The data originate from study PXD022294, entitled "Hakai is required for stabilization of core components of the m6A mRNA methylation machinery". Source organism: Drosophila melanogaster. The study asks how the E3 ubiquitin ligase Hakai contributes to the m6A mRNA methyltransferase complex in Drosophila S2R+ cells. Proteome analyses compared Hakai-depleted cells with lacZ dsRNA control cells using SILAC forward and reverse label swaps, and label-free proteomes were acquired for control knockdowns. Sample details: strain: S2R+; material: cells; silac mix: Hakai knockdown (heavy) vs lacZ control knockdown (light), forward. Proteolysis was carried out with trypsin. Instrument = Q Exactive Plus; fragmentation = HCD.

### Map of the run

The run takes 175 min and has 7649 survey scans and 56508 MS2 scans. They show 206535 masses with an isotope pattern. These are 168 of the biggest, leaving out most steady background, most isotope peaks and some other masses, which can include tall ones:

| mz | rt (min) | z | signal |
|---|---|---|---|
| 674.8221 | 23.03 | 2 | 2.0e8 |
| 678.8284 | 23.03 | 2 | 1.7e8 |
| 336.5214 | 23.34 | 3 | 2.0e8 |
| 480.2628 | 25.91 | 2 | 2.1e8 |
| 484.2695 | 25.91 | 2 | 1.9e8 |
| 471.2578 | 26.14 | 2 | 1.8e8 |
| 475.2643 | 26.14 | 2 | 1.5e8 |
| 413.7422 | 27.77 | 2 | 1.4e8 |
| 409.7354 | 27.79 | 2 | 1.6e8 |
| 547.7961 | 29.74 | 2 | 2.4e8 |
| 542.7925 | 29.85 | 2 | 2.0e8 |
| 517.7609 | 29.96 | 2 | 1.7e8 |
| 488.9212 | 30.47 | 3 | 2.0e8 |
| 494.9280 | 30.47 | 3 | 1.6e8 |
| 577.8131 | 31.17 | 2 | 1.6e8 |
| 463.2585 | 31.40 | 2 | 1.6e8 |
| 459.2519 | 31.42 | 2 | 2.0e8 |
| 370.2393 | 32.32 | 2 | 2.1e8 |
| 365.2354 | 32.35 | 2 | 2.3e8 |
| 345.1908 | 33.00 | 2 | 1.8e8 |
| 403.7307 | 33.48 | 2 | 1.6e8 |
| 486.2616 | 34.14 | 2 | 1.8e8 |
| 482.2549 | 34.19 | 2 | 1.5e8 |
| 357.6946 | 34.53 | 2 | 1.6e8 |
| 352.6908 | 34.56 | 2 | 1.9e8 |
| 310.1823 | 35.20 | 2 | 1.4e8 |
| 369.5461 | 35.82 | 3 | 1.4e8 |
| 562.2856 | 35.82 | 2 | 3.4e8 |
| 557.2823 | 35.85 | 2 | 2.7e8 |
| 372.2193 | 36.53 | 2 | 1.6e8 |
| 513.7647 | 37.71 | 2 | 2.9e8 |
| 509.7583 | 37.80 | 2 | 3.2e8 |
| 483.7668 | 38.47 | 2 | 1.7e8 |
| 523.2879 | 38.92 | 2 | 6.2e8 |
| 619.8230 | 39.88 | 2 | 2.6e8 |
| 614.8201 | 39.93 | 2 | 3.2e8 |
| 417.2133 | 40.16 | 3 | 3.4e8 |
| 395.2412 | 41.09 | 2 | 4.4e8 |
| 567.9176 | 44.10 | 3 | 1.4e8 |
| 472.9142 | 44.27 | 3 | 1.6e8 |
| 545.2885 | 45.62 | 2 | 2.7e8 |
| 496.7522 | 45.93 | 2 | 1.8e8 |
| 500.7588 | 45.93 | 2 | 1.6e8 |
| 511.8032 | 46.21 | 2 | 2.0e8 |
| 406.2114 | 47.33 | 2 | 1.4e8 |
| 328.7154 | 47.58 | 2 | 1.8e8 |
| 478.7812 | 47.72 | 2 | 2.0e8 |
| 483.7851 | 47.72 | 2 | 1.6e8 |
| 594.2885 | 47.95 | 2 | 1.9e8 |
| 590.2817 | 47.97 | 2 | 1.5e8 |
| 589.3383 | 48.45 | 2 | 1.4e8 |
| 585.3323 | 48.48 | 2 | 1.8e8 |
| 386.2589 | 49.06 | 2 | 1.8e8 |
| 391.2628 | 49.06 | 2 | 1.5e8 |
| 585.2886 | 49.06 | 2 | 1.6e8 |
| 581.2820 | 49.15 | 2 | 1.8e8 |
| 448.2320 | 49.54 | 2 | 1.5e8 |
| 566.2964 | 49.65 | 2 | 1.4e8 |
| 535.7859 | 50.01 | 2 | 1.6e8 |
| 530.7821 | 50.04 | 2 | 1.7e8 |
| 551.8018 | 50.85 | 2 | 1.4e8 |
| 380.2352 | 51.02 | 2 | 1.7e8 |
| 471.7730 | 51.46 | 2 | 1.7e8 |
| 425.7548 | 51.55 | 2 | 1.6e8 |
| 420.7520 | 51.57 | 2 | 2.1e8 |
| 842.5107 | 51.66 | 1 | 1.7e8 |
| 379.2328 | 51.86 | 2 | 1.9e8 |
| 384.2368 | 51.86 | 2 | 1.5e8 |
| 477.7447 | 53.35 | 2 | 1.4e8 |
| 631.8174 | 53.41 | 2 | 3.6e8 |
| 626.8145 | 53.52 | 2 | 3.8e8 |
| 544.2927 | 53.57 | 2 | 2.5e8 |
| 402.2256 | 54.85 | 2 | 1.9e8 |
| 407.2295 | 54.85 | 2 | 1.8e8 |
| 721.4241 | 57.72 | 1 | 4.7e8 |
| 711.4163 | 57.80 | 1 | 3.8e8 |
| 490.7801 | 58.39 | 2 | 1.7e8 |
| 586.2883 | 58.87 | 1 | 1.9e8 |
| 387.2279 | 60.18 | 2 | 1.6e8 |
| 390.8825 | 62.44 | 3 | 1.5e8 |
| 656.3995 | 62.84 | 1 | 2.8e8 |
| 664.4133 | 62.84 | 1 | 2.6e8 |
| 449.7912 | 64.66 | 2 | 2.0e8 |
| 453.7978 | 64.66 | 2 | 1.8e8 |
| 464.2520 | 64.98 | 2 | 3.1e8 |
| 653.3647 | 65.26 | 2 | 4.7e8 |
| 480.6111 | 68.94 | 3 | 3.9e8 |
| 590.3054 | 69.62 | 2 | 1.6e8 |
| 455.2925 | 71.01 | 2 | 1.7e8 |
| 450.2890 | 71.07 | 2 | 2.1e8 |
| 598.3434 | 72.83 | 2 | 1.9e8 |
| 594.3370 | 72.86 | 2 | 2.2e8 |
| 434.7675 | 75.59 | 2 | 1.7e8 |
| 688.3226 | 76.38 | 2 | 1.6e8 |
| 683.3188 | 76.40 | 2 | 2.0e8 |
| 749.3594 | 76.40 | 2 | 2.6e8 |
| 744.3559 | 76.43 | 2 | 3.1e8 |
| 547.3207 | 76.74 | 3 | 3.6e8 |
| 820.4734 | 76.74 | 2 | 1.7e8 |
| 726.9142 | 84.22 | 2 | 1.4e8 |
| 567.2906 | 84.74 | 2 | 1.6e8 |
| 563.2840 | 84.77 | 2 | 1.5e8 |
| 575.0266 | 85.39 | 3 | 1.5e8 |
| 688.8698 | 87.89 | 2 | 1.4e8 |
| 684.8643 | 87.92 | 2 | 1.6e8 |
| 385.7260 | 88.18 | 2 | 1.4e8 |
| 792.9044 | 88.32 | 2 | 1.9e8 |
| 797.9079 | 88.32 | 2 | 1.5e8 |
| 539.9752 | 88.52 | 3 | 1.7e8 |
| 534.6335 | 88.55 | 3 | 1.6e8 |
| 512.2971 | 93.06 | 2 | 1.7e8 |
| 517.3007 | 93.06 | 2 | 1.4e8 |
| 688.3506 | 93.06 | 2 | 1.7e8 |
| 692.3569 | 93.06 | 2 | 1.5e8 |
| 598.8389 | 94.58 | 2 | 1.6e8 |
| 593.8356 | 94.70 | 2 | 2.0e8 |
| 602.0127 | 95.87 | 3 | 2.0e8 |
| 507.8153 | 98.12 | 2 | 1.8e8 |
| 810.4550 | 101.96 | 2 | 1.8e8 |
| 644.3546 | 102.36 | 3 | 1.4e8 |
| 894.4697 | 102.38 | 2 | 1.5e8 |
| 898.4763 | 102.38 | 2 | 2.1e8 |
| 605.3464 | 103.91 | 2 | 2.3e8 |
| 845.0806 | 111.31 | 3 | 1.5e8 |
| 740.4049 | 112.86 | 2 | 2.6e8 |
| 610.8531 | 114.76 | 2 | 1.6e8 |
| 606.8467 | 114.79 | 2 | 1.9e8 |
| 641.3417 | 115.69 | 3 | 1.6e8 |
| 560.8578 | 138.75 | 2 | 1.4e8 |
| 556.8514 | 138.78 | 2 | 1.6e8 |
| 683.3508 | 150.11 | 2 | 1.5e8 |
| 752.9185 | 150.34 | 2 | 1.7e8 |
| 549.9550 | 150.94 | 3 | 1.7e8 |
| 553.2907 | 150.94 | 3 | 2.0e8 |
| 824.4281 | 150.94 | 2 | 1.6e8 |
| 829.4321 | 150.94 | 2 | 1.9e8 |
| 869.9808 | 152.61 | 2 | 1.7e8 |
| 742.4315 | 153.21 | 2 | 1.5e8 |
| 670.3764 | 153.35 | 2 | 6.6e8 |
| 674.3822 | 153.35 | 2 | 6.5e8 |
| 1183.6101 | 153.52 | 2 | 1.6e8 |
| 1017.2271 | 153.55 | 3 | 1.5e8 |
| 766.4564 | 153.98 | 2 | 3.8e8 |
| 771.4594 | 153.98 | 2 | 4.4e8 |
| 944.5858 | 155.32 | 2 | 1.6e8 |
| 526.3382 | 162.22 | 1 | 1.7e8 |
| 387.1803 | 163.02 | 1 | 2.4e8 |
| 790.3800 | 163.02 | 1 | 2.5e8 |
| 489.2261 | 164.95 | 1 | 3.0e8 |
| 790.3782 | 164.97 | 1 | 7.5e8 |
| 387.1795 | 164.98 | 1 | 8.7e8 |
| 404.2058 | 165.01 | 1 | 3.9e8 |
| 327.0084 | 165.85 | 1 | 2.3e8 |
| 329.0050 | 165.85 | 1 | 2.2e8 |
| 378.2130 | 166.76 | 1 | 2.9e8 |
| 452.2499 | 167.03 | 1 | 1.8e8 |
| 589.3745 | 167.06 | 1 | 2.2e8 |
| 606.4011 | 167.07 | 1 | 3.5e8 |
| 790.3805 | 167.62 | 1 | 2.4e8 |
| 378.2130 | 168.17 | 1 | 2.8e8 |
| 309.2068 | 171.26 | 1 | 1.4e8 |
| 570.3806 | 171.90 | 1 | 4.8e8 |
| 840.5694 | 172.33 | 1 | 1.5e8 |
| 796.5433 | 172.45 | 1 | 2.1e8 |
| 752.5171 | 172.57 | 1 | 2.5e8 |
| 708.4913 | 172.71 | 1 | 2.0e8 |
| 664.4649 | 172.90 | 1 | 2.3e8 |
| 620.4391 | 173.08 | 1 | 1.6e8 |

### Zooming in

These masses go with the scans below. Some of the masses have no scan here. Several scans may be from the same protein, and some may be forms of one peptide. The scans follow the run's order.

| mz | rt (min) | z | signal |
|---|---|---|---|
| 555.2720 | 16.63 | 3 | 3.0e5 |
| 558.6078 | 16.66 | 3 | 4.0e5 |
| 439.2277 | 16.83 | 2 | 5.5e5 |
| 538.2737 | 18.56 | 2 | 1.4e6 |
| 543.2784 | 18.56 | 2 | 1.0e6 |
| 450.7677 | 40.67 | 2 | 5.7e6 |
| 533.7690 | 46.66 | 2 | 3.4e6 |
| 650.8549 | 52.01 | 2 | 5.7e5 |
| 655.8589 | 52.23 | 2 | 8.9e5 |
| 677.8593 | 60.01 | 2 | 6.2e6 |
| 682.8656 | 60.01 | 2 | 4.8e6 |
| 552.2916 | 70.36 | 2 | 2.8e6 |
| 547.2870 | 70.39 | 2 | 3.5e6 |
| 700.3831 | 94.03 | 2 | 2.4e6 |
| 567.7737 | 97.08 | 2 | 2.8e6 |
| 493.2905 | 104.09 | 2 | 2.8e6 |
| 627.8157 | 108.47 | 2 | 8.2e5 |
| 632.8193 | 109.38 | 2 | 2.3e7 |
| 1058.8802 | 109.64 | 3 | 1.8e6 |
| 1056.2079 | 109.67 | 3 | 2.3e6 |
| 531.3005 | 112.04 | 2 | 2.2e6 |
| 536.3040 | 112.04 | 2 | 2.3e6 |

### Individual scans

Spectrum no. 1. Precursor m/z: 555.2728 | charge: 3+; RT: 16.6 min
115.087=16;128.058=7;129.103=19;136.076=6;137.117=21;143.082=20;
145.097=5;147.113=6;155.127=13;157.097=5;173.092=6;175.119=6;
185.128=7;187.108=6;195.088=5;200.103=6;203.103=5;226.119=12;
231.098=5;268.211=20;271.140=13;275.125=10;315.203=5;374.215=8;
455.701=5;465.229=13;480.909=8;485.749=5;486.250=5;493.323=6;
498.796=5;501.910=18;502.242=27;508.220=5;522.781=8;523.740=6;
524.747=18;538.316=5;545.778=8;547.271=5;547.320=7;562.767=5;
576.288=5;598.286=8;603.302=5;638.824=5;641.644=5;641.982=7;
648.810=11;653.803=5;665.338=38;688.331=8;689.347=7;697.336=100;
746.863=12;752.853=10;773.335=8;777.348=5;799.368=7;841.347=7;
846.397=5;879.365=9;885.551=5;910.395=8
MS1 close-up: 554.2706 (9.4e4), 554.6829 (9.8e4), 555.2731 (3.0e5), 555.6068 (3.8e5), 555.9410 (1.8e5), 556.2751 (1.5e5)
Likeliest peptide: AAQPTATIHHM[Oxidation]DAQR (0.99)
From: LP12374p (SREBP, Q9VW37)
Ions assigned: 115.087: a2+, 143.082: b2+, 175.119: y1+, 271.140: b3+, 374.215: y3+, 455.701: y7++, 465.229: y12+++, 562.767: y9++, 598.286: y10++, 648.810: y11++, 665.338: y12-CH4SO++, 688.331: y12-H2O++, 697.336: y12++, 752.853: y13-NH3++, 773.335: y6+, 846.397: y7-CH4SO+, 910.395: y7+

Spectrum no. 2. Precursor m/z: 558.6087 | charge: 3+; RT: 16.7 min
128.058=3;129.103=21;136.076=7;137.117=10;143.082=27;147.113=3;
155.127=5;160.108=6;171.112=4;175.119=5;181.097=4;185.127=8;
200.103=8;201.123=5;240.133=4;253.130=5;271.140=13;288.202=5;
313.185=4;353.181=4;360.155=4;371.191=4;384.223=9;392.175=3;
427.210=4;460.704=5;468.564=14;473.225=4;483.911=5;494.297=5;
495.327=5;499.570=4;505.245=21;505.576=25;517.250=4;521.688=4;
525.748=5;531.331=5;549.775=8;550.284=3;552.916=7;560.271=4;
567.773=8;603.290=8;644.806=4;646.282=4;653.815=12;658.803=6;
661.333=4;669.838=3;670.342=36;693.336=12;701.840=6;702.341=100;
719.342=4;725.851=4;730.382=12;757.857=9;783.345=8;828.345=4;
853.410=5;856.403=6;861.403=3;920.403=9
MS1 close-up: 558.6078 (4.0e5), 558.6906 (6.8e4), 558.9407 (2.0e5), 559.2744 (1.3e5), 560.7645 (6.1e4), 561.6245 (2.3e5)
Compared with scan 1, this peptide measures about 10.01 Da heavier. Recurring here: that scan's b2+ and b3+. Moved by the same mass, divided by the ion's charge: that scan's y1+ to 185.127, y3+ to 384.223, y6+ to 783.345, y7+ to 920.403, y7++ to 460.704.
Likeliest peptide: AAQPTATIHHM[Oxidation]DAQR[Label:13C(6)15N(4)] (0.99)
From: LP12374p (SREBP, Q9VW37)
Ions assigned: 143.082: b2+, 185.127: y1+, 200.103: int. AQ, 253.130: b3-H2O+, 271.140: b3+, 313.185: y2+, 371.191: int. PTAT, 384.223: y3+, 392.175: y6++, 460.704: y7++, 468.564: y12+++, 517.250: y8++, 567.773: y9++, 603.290: y10++, 644.806: y11-H2O++, 646.282: y5+, 653.815: y11++, 670.342: y12-CH4SO++, 693.336: y12-H2O++, 702.341: y12++, 719.342: y6-CH4SO+, 757.857: y13-NH3++, 783.345: y6+, 856.403: y7-CH4SO+, 920.403: y7+

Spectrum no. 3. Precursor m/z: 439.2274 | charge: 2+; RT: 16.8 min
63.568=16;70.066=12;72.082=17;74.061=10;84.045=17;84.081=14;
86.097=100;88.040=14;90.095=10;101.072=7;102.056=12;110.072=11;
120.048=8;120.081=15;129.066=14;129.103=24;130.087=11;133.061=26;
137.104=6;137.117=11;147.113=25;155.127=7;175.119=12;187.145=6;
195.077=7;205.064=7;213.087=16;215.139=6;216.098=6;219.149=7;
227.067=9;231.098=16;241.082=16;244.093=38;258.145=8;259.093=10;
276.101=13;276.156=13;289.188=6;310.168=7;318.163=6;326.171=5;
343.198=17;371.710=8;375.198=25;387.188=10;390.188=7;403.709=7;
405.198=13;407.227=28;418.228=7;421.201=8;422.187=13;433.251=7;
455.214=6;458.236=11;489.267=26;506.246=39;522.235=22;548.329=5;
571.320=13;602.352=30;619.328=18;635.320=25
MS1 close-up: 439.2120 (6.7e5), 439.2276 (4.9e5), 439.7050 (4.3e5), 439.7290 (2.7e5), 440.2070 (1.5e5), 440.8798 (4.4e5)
Likeliest peptide: AGM[Oxidation]LAEAAK (0.99)
From: LP12374p (SREBP, Q9VW37)
Ions assigned: 84.045: imm(E-H2O), 84.081: imm(K-NH3), 86.097: imm(L/I), 101.072: a2+, 102.056: imm(E), 129.066: b2+, 129.103: y1-H2O+, 130.087: y1-NH3+, 147.113: y1+, 276.101: b3+, 289.188: y3+, 343.198: y7-CH4SO++, 371.710: y8-CH4SO++, 375.198: y7++, 403.709: y8++, 407.227: prec-CH4SO++, 418.228: y4+, 489.267: y5+, 602.352: y6+

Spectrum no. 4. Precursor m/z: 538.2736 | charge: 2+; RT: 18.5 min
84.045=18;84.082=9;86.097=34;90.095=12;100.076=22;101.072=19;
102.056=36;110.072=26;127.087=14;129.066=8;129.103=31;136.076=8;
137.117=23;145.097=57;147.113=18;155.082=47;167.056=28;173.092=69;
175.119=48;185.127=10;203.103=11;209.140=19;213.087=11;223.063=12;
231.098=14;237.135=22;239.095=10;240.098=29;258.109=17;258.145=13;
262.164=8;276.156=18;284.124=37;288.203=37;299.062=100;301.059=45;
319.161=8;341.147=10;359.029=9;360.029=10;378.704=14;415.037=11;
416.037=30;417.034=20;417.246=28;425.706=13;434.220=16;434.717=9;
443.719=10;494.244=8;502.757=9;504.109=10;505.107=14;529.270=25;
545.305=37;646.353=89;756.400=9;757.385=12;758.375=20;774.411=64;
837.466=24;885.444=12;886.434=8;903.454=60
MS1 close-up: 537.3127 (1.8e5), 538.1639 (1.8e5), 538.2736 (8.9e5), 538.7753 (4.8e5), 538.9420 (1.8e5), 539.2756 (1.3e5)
Likeliest peptide: ATEQTQELR (0.99)
From: LP12374p (SREBP, Q9VW37)
Ions assigned: 84.045: imm(E-H2O), 86.097: imm(L/I), 101.072: imm(Q), 102.056: imm(E), 145.097: a2+, 155.082: b2-H2O+, 173.092: b2+, 175.119: y1+, 203.103: int. TE-CO, 213.087: int. TE-H2O, 231.098: int. TE, 240.098: int. EQ-H2O, 258.109: int. EQ, 284.124: b3-H2O+, 288.203: y2+, 378.704: y6-H2O++, 417.246: y3+, 443.719: y7-NH3++, 494.244: y8-NH3++, 502.757: y8++, 529.270: prec-H2O++, 545.305: y4+, 646.353: y5+, 756.400: y6-H2O+, 757.385: y6-NH3+, 774.411: y6+, 885.444: y7-H2O+, 886.434: y7-NH3+, 903.454: y7+

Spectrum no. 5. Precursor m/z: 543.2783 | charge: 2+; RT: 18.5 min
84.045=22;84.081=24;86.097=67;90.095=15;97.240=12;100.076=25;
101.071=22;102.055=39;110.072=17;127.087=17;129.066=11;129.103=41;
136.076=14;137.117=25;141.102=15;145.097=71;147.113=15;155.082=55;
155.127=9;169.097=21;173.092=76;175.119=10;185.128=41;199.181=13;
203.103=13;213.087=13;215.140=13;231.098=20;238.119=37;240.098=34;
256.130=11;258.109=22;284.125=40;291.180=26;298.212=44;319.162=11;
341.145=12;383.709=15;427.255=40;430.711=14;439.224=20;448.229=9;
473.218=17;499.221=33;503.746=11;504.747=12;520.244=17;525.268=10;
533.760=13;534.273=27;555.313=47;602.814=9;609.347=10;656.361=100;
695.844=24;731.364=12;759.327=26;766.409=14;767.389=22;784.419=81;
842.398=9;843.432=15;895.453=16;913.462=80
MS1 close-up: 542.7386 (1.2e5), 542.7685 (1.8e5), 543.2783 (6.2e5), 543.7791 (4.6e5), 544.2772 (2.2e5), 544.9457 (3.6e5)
Relative to scan 4, this peptide measures about 10.01 Da heavier. The peaks in common include scan 4's b2+. Shifted by that mass: scan 4's y1+ to 185.128, y2+ to 298.212, y3+ to 427.255, y4+ to 555.313, y5+ to 656.361.
Likeliest peptide: ATEQTQELR[Label:13C(6)15N(4)] (0.99)
From: LP12374p (SREBP, Q9VW37)
Ions assigned: 84.045: imm(E-H2O), 86.097: imm(L/I), 101.071: imm(Q), 102.055: imm(E), 145.097: a2+, 155.082: b2-H2O+, 173.092: b2+, 185.128: y1+, 203.103: int. TE-CO, 213.087: int. TE-H2O, 231.098: int. TE, 240.098: int. EQ-H2O, 258.109: int. EQ, 284.125: b3-H2O+, 298.212: y2+, 383.709: y6-H2O++, 427.255: y3+, 448.229: y7-H2O++, 534.273: prec-H2O++, 555.313: y4+, 656.361: y5+, 766.409: y6-H2O+, 767.389: y6-NH3+, 784.419: y6+, 895.453: y7-H2O+, 913.462: y7+

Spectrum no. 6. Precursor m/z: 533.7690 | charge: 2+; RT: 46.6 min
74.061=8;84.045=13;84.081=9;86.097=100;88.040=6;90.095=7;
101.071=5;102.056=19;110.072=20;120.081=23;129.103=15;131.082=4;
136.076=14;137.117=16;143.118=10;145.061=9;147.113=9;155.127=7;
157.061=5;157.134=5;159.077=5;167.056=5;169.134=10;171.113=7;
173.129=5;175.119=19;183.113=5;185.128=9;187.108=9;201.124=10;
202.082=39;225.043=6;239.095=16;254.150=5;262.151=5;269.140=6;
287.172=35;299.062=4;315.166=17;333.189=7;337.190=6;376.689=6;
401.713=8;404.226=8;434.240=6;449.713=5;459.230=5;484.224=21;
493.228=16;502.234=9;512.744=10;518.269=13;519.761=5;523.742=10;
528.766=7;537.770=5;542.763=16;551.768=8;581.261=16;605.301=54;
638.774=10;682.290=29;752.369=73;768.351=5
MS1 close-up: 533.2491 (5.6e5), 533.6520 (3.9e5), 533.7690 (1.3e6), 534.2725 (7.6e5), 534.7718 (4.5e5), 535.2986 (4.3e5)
Likeliest peptide: SGGLFSNAASR (0.99)
From: LP12374p (SREBP, Q9VW37)
Ions assigned: 86.097: imm(L/I), 120.081: imm(F), 131.082: int. AS-CO, 143.118: int. GL-CO, 145.061: b2+, 159.077: int. AS, 171.113: int. GL, 175.119: y1+, 202.082: b3+, 262.151: y2+, 287.172: a4+, 315.166: b4+, 333.189: y3+, 376.689: y7++, 404.226: y4+, 518.269: y5+, 605.301: y6+, 752.369: y7+

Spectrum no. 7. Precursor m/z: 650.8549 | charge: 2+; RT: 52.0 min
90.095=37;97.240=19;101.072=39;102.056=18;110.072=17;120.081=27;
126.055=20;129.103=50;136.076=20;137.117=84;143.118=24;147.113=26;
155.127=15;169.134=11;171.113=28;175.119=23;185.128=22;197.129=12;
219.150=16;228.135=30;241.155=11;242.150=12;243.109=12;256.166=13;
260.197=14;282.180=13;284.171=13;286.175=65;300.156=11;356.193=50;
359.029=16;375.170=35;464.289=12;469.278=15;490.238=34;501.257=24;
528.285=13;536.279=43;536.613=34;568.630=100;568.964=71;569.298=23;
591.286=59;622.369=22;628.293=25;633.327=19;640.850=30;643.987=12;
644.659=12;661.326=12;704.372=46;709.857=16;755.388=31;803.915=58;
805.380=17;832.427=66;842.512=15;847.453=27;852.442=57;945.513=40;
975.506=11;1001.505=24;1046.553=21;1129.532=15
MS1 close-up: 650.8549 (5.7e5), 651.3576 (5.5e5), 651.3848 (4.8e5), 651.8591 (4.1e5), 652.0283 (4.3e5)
Likeliest peptide: LNQLQLTGNGSR (0.99)
From: LP12374p (SREBP, Q9VW37)
Ions assigned: 101.072: imm(Q), 175.119: y1+, 228.135: b2+, 356.193: b3+, 469.278: b4+, 490.238: y5+, 528.285: y10-H2O++, 591.286: y6+, 704.372: y7+, 832.427: y8+, 945.513: y9+

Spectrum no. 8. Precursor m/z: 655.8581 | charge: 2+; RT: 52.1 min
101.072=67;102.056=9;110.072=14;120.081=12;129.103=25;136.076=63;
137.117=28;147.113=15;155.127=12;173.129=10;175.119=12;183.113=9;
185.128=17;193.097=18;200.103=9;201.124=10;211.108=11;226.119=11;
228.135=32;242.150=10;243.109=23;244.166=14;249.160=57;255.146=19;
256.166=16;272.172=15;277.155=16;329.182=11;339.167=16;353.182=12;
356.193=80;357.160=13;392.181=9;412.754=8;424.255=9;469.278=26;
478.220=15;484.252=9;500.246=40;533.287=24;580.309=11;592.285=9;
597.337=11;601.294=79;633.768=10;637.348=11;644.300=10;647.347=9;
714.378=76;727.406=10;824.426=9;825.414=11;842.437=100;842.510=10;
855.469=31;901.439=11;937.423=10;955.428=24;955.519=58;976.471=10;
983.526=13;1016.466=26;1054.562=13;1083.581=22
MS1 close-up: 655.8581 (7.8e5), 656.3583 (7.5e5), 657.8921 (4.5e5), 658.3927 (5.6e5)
Compared with scan 7, this peptide measures about 10.01 Da heavier. Recurring here: scan 7's b2+, b3+ and b4+. Moved by the same mass: scan 7's y1+ to 185.128, y5+ to 500.246, y6+ to 601.294, y7+ to 714.378, y8+ to 842.437.
Likeliest peptide: LNQLQLTGNGSR[Label:13C(6)15N(4)] (0.99)
From: LP12374p (SREBP, Q9VW37)
Ions assigned: 101.072: imm(Q), 185.128: y1+, 211.108: b2-NH3+, 228.135: b2+, 242.150: int. QL, 243.109: int. NQ, 329.182: y3+, 339.167: b3-NH3+, 356.193: b3+, 469.278: b4+, 484.252: int. NQLQ, 500.246: y5+, 533.287: y10-H2O++, 580.309: b5-NH3+, 597.337: b5+, 601.294: y6+, 647.347: prec-NH3++, 714.378: y7+, 824.426: y8-H2O+, 825.414: y8-NH3+, 842.437: y8+, 955.519: y9+, 1083.581: y10+

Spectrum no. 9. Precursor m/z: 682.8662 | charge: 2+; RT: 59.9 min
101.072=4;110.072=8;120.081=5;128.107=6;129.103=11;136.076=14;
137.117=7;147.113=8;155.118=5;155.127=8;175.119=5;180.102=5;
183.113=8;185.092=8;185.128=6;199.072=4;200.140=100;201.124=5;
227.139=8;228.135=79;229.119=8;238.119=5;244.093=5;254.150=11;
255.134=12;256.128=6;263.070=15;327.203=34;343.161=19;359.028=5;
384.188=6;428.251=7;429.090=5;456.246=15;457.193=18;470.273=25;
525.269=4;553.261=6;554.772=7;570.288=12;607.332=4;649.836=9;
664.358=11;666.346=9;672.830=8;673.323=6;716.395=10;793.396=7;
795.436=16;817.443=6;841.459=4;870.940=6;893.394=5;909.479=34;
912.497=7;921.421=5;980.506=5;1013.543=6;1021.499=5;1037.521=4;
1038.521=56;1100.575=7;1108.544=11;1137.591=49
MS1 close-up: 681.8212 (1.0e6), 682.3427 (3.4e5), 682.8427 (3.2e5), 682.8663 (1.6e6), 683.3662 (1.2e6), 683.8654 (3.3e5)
Likeliest peptide: NIVENIPNAQSR[Label:13C(6)15N(4)] (0.70)
From: LP12374p (SREBP, Q9VW37), if the peptide is right
Ions assigned: 101.072: imm(Q), 185.128: y1+, 200.140: a2+, 201.124: int. VE-CO, 228.135: b2+, 229.119: int. VE, 244.093: int. EN, 254.150: y2-H2O+, 255.134: y2-NH3+, 327.203: b3+, 343.161: int. VEN, 428.251: a4+, 456.246: b4+, 553.261: b5-NH3+, 570.288: b5+, 666.346: b6-NH3+, 795.436: y7+, 909.479: y8+, 1021.499: y9-NH3+, 1038.521: y9+, 1137.591: y10+

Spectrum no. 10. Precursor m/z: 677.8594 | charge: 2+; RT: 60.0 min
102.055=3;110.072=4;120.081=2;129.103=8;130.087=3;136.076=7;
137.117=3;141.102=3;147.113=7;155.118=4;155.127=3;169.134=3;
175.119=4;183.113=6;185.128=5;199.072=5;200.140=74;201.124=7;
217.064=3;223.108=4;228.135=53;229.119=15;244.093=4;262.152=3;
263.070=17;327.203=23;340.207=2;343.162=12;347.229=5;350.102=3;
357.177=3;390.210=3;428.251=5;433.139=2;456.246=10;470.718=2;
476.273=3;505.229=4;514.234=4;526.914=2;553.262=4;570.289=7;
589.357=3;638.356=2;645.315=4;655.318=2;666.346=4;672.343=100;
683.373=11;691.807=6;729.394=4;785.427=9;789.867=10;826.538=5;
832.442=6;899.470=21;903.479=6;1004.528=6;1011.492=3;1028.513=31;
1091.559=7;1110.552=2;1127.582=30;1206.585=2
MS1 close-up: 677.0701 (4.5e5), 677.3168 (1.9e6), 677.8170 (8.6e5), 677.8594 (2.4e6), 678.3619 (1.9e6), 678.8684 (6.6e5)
Likeliest peptide: NIVENIPNAQSR (0.99)
From: LP12374p (SREBP, Q9VW37)
Ions assigned: 102.055: imm(E), 175.119: y1+, 200.140: a2+, 201.124: int. VE-CO, 228.135: b2+, 229.119: int. VE, 244.093: int. EN, 262.152: y2+, 327.203: b3+, 343.162: int. VEN, 357.177: int. ENI, 390.210: y3+, 428.251: a4+, 456.246: b4+, 553.262: b5-NH3+, 570.289: b5+, 655.318: y6-NH3+, 666.346: b6-NH3+, 672.343: y6+, 683.373: b6+, 785.427: y7+, 899.470: y8+, 1011.492: y9-NH3+, 1028.513: y9+, 1110.552: y10-NH3+, 1127.582: y10+
Apparently also in the isolation window: M[Oxidation]DSTANELESIK [z=2] - 147.113: y1+, 263.070: b2+, 347.229: y3+, 350.102: b3+, 476.273: y4+, 589.357: y5+, 832.442: y7+, 903.479: y8+, 1004.528: y9+, 1091.559: y10+, 1206.585: y11+

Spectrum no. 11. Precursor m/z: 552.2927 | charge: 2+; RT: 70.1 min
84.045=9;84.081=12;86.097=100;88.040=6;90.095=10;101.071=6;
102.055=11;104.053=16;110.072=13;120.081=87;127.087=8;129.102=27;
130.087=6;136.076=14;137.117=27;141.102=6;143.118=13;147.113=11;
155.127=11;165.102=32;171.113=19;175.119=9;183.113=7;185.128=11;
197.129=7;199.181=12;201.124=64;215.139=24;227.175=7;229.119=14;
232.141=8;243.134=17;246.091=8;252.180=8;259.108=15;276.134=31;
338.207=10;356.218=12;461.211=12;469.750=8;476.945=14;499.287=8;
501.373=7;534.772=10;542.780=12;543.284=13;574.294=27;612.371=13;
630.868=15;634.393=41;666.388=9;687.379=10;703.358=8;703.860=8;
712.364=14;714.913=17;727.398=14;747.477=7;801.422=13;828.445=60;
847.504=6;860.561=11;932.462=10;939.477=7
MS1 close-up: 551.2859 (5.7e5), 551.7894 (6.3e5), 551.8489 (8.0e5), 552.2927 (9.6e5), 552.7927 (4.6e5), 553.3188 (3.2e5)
Likeliest peptide: FQTDLNSLR[Label:13C(6)15N(4)] (0.99)
From: LP12374p (SREBP, Q9VW37)
Ions assigned: 84.045: imm(Q-NH3), 86.097: imm(L/I), 88.040: imm(D), 101.071: imm(Q), 120.081: imm(F), 185.128: y1+, 259.108: b2-NH3+, 276.134: b2+, 469.750: y8-H2O++, 499.287: y4+, 543.284: prec-H2O++, 612.371: y5+, 727.398: y6+, 828.445: y7+, 939.477: y8-NH3+

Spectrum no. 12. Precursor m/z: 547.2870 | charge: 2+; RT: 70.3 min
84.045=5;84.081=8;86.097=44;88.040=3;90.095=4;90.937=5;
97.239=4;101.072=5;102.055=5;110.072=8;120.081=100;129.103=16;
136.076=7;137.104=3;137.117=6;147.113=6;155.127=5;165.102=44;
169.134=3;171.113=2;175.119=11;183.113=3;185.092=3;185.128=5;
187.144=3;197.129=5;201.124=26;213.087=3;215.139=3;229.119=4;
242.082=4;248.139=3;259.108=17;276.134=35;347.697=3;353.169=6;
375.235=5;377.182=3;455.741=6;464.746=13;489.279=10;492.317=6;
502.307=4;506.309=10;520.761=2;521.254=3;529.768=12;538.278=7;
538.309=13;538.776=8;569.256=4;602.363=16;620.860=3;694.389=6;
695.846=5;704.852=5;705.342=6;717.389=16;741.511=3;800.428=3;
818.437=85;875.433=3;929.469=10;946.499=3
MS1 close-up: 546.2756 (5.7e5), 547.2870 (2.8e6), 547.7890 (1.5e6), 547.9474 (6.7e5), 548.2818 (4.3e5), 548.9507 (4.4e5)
Against scan 11, this peptide measures about 10.01 Da lighter. The peaks in common include that scan's b2+. Shifted by that mass: scan 11's y1+ to 175.119, y4+ to 489.279, y5+ to 602.363, y6+ to 717.389, y7+ to 818.437.
Likeliest peptide: FQTDLNSLR (0.99)
From: LP12374p (SREBP, Q9VW37)
Ions assigned: 84.045: imm(Q-NH3), 86.097: imm(L/I), 88.040: imm(D), 101.072: imm(Q), 120.081: imm(F), 175.119: y1+, 183.113: int. SL-H2O, 201.124: int. SL, 229.119: int. DL, 248.139: a2+, 259.108: b2-NH3+, 276.134: b2+, 375.235: y3+, 377.182: b3+, 464.746: y8-H2O++, 489.279: y4+, 538.278: prec-H2O++, 538.776: prec-NH3++, 602.363: y5+, 717.389: y6+, 800.428: y7-H2O+, 818.437: y7+, 929.469: y8-NH3+, 946.499: y8+

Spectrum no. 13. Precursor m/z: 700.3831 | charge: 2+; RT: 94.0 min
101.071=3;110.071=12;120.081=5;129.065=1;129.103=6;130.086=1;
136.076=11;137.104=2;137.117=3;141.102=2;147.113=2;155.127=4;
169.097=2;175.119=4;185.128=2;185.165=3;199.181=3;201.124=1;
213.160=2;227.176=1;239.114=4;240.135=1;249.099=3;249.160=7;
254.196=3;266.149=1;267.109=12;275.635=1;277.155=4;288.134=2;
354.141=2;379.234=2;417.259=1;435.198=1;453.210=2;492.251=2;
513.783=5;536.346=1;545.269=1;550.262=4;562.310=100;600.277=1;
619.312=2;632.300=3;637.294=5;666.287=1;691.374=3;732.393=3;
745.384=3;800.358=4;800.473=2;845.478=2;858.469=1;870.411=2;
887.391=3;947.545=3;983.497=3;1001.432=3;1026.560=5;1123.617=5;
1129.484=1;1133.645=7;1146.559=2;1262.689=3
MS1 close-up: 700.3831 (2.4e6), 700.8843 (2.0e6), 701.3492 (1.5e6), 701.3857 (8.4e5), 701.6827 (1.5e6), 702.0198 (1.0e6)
Likeliest peptide: YLPPALLSSPGER (0.95)
From: LP12374p (SREBP, Q9VW37)
Ions assigned: 136.076: imm(Y), 141.102: int. PA-CO, 169.097: int. PA, 175.119: y1+, 185.128: int. AL, 199.181: int. LL-CO, 201.124: int. LS, 227.176: int. LL, 249.160: a2+, 266.149: int. PPA, 277.155: b2+, 379.234: int. LPPA, 513.783: y10++, 545.269: y5+, 562.310: y11++, 632.300: y6+, 691.374: prec-H2O++, 745.384: y7+, 858.469: y8+, 1026.560: y10+, 1123.617: y11+

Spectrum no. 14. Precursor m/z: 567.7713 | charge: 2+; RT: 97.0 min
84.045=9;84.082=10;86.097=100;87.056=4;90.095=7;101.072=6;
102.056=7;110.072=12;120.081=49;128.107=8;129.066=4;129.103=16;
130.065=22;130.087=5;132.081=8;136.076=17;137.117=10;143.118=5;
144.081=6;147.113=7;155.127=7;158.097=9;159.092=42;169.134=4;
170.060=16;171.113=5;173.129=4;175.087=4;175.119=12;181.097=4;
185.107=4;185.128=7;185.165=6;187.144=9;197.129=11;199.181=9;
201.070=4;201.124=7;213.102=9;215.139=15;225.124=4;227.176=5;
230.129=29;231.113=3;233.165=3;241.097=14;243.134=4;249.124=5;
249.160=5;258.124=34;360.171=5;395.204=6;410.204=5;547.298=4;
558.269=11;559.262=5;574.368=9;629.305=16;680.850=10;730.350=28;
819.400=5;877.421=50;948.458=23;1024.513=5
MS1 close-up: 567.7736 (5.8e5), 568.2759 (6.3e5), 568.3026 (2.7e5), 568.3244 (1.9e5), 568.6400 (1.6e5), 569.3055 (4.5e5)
Likeliest peptide: WAFTAYGYR (0.99)
From: LP12374p (SREBP, Q9VW37)
Ions assigned: 120.081: imm(F), 136.076: imm(Y), 159.092: imm(W), 175.119: y1+, 230.129: a2+, 231.113: int. FT-H2O, 249.124: int. FT, 258.124: b2+, 395.204: y3+, 558.269: y4+, 559.262: prec-NH3++, 629.305: y5+, 730.350: y6+, 877.421: y7+, 948.458: y8+

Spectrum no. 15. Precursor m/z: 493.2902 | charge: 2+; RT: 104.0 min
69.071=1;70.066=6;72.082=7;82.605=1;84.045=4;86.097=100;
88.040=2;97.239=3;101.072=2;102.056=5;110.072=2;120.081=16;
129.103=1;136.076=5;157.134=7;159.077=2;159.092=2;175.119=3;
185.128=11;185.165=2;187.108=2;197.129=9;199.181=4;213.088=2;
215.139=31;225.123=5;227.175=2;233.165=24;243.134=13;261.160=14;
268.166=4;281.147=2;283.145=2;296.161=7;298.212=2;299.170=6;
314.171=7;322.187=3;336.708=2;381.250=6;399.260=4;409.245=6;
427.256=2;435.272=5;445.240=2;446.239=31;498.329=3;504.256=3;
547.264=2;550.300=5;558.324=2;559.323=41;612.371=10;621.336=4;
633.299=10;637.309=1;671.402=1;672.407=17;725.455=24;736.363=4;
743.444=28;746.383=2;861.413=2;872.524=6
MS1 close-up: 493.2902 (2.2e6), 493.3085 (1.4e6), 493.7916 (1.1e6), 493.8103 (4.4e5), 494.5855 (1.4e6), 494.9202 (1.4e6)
Likeliest peptide: ELALLFNR[Label:13C(6)15N(4)] (0.99)
From: LP12374p (SREBP, Q9VW37)
Ions assigned: 84.045: imm(E-H2O), 86.097: imm(L/I), 102.056: a1+, 120.081: imm(F), 185.128: y1+, 199.181: int. LL-CO, 215.139: a2+, 225.123: b2-H2O+, 227.175: int. LL, 233.165: int. LF-CO, 243.134: b2+, 261.160: int. LF, 296.161: b3-H2O+, 298.212: int. LAL, 299.170: y2+, 314.171: b3+, 336.708: y5++, 399.260: a4+, 409.245: b4-H2O+, 427.256: b4+, 446.239: y3+, 559.323: y4+, 672.407: y5+, 743.444: y6+

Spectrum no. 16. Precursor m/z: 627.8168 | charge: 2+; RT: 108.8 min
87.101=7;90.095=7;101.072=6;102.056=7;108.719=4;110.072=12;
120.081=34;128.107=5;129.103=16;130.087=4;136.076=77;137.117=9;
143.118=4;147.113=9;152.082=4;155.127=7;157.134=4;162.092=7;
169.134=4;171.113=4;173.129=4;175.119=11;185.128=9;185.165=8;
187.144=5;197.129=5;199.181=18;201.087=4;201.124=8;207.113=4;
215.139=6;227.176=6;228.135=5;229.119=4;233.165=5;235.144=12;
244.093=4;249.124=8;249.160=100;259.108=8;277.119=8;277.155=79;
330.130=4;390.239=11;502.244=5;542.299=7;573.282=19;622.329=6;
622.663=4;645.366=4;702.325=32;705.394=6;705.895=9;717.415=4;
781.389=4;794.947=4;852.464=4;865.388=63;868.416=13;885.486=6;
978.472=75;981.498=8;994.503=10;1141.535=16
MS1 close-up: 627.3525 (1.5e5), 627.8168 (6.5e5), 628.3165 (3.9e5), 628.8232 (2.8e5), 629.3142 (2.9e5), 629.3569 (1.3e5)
Likeliest peptide: IYLYEAVC[Nethylmaleimide]R (0.99)
From: LP12374p (SREBP, Q9VW37)
Ions assigned: 102.056: imm(E), 136.076: imm(Y), 143.118: int. AV-CO, 171.113: int. AV, 175.119: y1+, 201.087: int. EA, 249.160: a2+, 277.155: b2+, 390.239: b3+, 502.244: y3+, 573.282: y4+, 702.325: y5+, 865.388: y6+, 978.472: y7+, 1141.535: y8+

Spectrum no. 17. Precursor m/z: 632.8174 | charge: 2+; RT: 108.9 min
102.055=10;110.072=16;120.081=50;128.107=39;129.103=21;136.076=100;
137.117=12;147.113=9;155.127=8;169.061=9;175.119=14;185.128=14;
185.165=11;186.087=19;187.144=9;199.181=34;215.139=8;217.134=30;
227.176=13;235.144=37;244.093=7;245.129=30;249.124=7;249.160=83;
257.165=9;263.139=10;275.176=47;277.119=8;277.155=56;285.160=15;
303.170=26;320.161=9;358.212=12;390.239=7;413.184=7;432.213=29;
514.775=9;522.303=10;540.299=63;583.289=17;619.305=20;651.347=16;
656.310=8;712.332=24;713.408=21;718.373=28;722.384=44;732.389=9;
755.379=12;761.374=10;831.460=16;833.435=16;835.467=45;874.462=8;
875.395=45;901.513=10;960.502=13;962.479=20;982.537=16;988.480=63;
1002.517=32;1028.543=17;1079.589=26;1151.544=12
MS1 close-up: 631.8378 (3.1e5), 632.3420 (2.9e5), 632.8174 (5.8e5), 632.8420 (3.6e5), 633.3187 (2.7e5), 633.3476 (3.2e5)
Compared with scan 16, this peptide measures about 10.00 Da heavier. Shared peaks include that scan's b2+ and b3+. Shifted by that mass: that scan's y4+ to 583.289, y5+ to 712.332, y6+ to 875.395, y7+ to 988.480, y8+ to 1151.544.
Likeliest peptide: IYLYEAVC[Nethylmaleimide]R[Label:13C(6)15N(4)] (0.99)
From: LP12374p (SREBP, Q9VW37)
Ions assigned: 102.055: imm(E), 136.076: imm(Y), 185.128: y1+, 249.160: a2+, 277.155: b2+, 390.239: b3+, 413.184: y2+, 583.289: y4+, 712.332: y5+, 875.395: y6+, 988.480: y7+, 1151.544: y8+

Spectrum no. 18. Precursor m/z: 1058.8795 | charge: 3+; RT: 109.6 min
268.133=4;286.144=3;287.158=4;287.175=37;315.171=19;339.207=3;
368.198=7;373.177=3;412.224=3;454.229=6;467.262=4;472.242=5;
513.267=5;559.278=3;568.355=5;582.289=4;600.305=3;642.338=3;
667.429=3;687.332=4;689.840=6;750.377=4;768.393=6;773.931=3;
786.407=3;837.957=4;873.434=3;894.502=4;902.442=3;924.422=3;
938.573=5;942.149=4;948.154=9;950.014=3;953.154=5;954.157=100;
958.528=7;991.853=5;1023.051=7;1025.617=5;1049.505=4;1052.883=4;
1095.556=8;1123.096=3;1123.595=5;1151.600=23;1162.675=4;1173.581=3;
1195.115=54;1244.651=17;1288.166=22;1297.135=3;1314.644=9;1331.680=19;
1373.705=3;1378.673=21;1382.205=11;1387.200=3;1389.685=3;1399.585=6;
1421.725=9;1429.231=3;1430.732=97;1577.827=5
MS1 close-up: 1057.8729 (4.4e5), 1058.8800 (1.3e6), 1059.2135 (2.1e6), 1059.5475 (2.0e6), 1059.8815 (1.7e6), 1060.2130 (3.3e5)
Likeliest peptide: SGGLPTSSVSGEAEQLQQQQHSGTIVSNVLK[Label:13C(6)15N(2)] (0.99)
From: LP12374p (SREBP, Q9VW37)
Ions assigned: 315.171: b4+, 412.224: b5+, 472.242: int. PTSSV, 513.267: b6+, 559.278: int. PTSSVS, 568.355: y5+, 582.289: b7-H2O+, 600.305: b7+, 667.429: y6+, 687.332: b8+, 768.393: b9-H2O+, 773.931: y14++, 786.407: b9+, 837.957: y15++, 873.434: b10+, 894.502: y16++, 938.573: y9+, 950.014: y17-NH3++, 958.528: y17++, 991.853: y28+++, 1023.051: y18++, 1025.617: y10+, 1052.883: prec-H2O+++, 1123.096: y20++, 1123.595: y20++ isotope, 1151.600: y21++, 1162.675: y11+, 1195.115: y22++, 1244.651: y23++, 1288.166: y24++, 1331.680: y25++, 1373.705: y26-NH3++, 1382.205: y26++, 1421.725: y27-H2O++, 1430.732: y27++

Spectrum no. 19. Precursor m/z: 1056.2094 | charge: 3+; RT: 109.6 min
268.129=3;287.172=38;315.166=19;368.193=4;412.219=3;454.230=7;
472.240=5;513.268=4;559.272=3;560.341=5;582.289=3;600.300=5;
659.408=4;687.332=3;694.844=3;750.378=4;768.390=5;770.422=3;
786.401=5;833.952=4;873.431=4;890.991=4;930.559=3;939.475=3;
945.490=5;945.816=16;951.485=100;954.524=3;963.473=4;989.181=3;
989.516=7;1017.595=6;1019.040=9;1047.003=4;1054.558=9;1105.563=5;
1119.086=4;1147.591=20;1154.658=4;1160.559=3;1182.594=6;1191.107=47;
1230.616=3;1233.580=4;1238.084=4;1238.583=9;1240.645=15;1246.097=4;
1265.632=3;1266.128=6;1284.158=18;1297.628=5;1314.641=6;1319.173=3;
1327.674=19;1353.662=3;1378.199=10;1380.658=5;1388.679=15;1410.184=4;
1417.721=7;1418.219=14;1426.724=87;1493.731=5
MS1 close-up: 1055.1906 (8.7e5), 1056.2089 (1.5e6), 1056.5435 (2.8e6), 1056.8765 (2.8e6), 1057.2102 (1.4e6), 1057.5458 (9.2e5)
Against scan 18, the neutral mass is about 8.01 Da lighter. Shared peaks include that scan's b4+, b5+, b6+, b7+, b8+, b9+ and b10+. Shifted by that mass: scan 18's y5+ to 560.341, y6+ to 659.408, y9+ to 930.559, y10+ to 1017.595, y11+ to 1154.658.
Likeliest peptide: SGGLPTSSVSGEAEQLQQQQHSGTIVSNVLK (0.99)
From: LP12374p (SREBP, Q9VW37)
Ions assigned: 287.172: a4+, 315.166: b4+, 412.219: b5+, 472.240: int. PTSSV, 513.268: b6+, 559.272: int. PTSSVS, 560.341: y5+, 582.289: b7-H2O+, 600.300: b7+, 659.408: y6+, 687.332: b8+, 768.390: b9-H2O+, 786.401: b9+, 833.952: y15++, 873.431: b10+, 930.559: y9+, 954.524: y17++, 989.181: y28+++, 989.516: y28+++ isotope, 1017.595: y10+, 1019.040: y18++, 1054.558: y19++, 1119.086: y20++, 1147.591: y21++, 1154.658: y11+, 1182.594: y22-NH3++, 1191.107: y22++, 1240.645: y23++, 1246.097: b25-NH3++, 1284.158: y24++, 1327.674: y25++, 1378.199: y26++, 1417.721: y27-H2O++, 1418.219: y27-NH3++, 1426.724: y27++

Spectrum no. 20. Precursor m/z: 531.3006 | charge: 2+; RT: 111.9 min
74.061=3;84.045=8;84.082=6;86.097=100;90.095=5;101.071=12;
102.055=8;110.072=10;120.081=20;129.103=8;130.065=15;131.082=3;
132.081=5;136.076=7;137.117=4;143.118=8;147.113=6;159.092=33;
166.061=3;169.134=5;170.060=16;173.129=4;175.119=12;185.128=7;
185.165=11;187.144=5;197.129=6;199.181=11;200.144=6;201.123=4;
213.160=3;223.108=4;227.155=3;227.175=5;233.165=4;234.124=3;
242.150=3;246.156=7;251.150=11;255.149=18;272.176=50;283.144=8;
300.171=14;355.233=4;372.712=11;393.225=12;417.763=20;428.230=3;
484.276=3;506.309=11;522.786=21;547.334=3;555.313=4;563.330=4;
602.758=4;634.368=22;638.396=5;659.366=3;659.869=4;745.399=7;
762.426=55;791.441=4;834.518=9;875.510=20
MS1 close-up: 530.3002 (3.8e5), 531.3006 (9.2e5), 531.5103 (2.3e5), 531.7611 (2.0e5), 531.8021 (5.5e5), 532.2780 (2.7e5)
Likeliest peptide: WLQQLFAR (0.99)
From: LP12374p (SREBP, Q9VW37)
Ions assigned: 84.045: imm(Q-NH3), 86.097: imm(L/I), 101.071: imm(Q), 120.081: imm(F), 159.092: imm(W), 175.119: y1+, 242.150: int. LQ, 246.156: y2+, 272.176: a2+, 300.171: b2+, 393.225: y3+, 428.230: b3+, 506.309: y4+, 522.786: prec-NH3++, 634.368: y5+, 745.399: y6-NH3+, 762.426: y6+, 875.510: y7+

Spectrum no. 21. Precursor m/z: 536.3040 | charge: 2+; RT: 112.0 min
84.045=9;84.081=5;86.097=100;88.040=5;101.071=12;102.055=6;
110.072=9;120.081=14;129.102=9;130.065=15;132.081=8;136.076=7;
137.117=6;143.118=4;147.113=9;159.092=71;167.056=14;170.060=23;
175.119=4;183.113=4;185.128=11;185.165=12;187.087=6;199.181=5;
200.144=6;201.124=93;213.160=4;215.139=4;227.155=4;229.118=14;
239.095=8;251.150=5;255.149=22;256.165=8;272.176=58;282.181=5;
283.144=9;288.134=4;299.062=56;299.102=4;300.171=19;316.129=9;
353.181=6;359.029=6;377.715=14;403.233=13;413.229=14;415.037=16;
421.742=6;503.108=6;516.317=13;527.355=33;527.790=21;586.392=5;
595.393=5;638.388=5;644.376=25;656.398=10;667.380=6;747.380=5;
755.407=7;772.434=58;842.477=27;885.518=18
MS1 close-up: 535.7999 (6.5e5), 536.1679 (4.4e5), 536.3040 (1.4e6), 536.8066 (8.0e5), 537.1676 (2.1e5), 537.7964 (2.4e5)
Relative to scan 20, the neutral mass is about 10.01 Da heavier. Shared peaks include that scan's b2+. Moved by the same mass: scan 20's y1+ to 185.128, y2+ to 256.165, y3+ to 403.233, y4+ to 516.317, y5+ to 644.376.
Likeliest peptide: WLQQLFAR[Label:13C(6)15N(4)] (0.99)
From: LP12374p (SREBP, Q9VW37)
Ions assigned: 84.045: imm(Q-NH3), 86.097: imm(L/I), 101.071: imm(Q), 120.081: imm(F), 159.092: imm(W), 185.128: y1+, 256.165: y2+, 272.176: a2+, 300.171: b2+, 403.233: y3+, 516.317: y4+, 527.790: prec-NH3++, 644.376: y5+, 755.407: y6-NH3+, 772.434: y6+, 885.518: y7+

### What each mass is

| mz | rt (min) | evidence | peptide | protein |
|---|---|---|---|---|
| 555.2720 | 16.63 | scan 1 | AAQPTATIHHM[Oxidation]DAQR | SREBP |
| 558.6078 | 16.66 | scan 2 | AAQPTATIHHM[Oxidation]DAQR[Label:13C(6)15N(4)] | SREBP |
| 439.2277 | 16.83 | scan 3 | AGM[Oxidation]LAEAAK | SREBP |
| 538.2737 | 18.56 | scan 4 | ATEQTQELR | SREBP |
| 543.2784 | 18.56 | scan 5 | ATEQTQELR[Label:13C(6)15N(4)] | SREBP |
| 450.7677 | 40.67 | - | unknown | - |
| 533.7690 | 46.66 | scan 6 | SGGLFSNAASR | SREBP |
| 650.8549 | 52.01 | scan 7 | LNQLQLTGNGSR | SREBP |
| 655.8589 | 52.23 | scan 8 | LNQLQLTGNGSR[Label:13C(6)15N(4)] | SREBP |
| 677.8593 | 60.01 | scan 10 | NIVENIPNAQSR | SREBP |
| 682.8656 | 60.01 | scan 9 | NIVENIPNAQSR[Label:13C(6)15N(4)] (uncertain) | SREBP, if the peptide is right |
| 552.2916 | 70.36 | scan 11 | FQTDLNSLR[Label:13C(6)15N(4)] | SREBP |
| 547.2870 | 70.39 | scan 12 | FQTDLNSLR | SREBP |
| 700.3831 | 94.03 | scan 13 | YLPPALLSSPGER | SREBP |
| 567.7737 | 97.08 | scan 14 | WAFTAYGYR | SREBP |
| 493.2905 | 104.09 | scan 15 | ELALLFNR[Label:13C(6)15N(4)] | SREBP |
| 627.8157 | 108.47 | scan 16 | IYLYEAVC[Nethylmaleimide]R | SREBP |
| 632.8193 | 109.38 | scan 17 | IYLYEAVC[Nethylmaleimide]R[Label:13C(6)15N(4)] | SREBP |
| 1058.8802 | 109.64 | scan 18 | SGGLPTSSVSGEAEQLQQQQHSGTIVSNVLK[Label:13C(6)15N(2)] | SREBP |
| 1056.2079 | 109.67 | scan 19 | SGGLPTSSVSGEAEQLQQQQHSGTIVSNVLK | SREBP |
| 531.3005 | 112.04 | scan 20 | WLQQLFAR | SREBP |
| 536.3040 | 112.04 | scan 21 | WLQQLFAR[Label:13C(6)15N(4)] | SREBP |

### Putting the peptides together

- Scans 1, 2, 3, 4, 5, 6, 7, 8, 10, 11, 12, 13, 14, 15, 16, 17, 18, 19, 20 and 21: 13 peptides of LP12374p (SREBP, Q9VW37). These scans cover residues 132-146, 604-614, 623-642, 688-695, 710-727, 784-814, 977-1006 and 1062-1083 of its 1113 residues. Scan 9 may belong here too.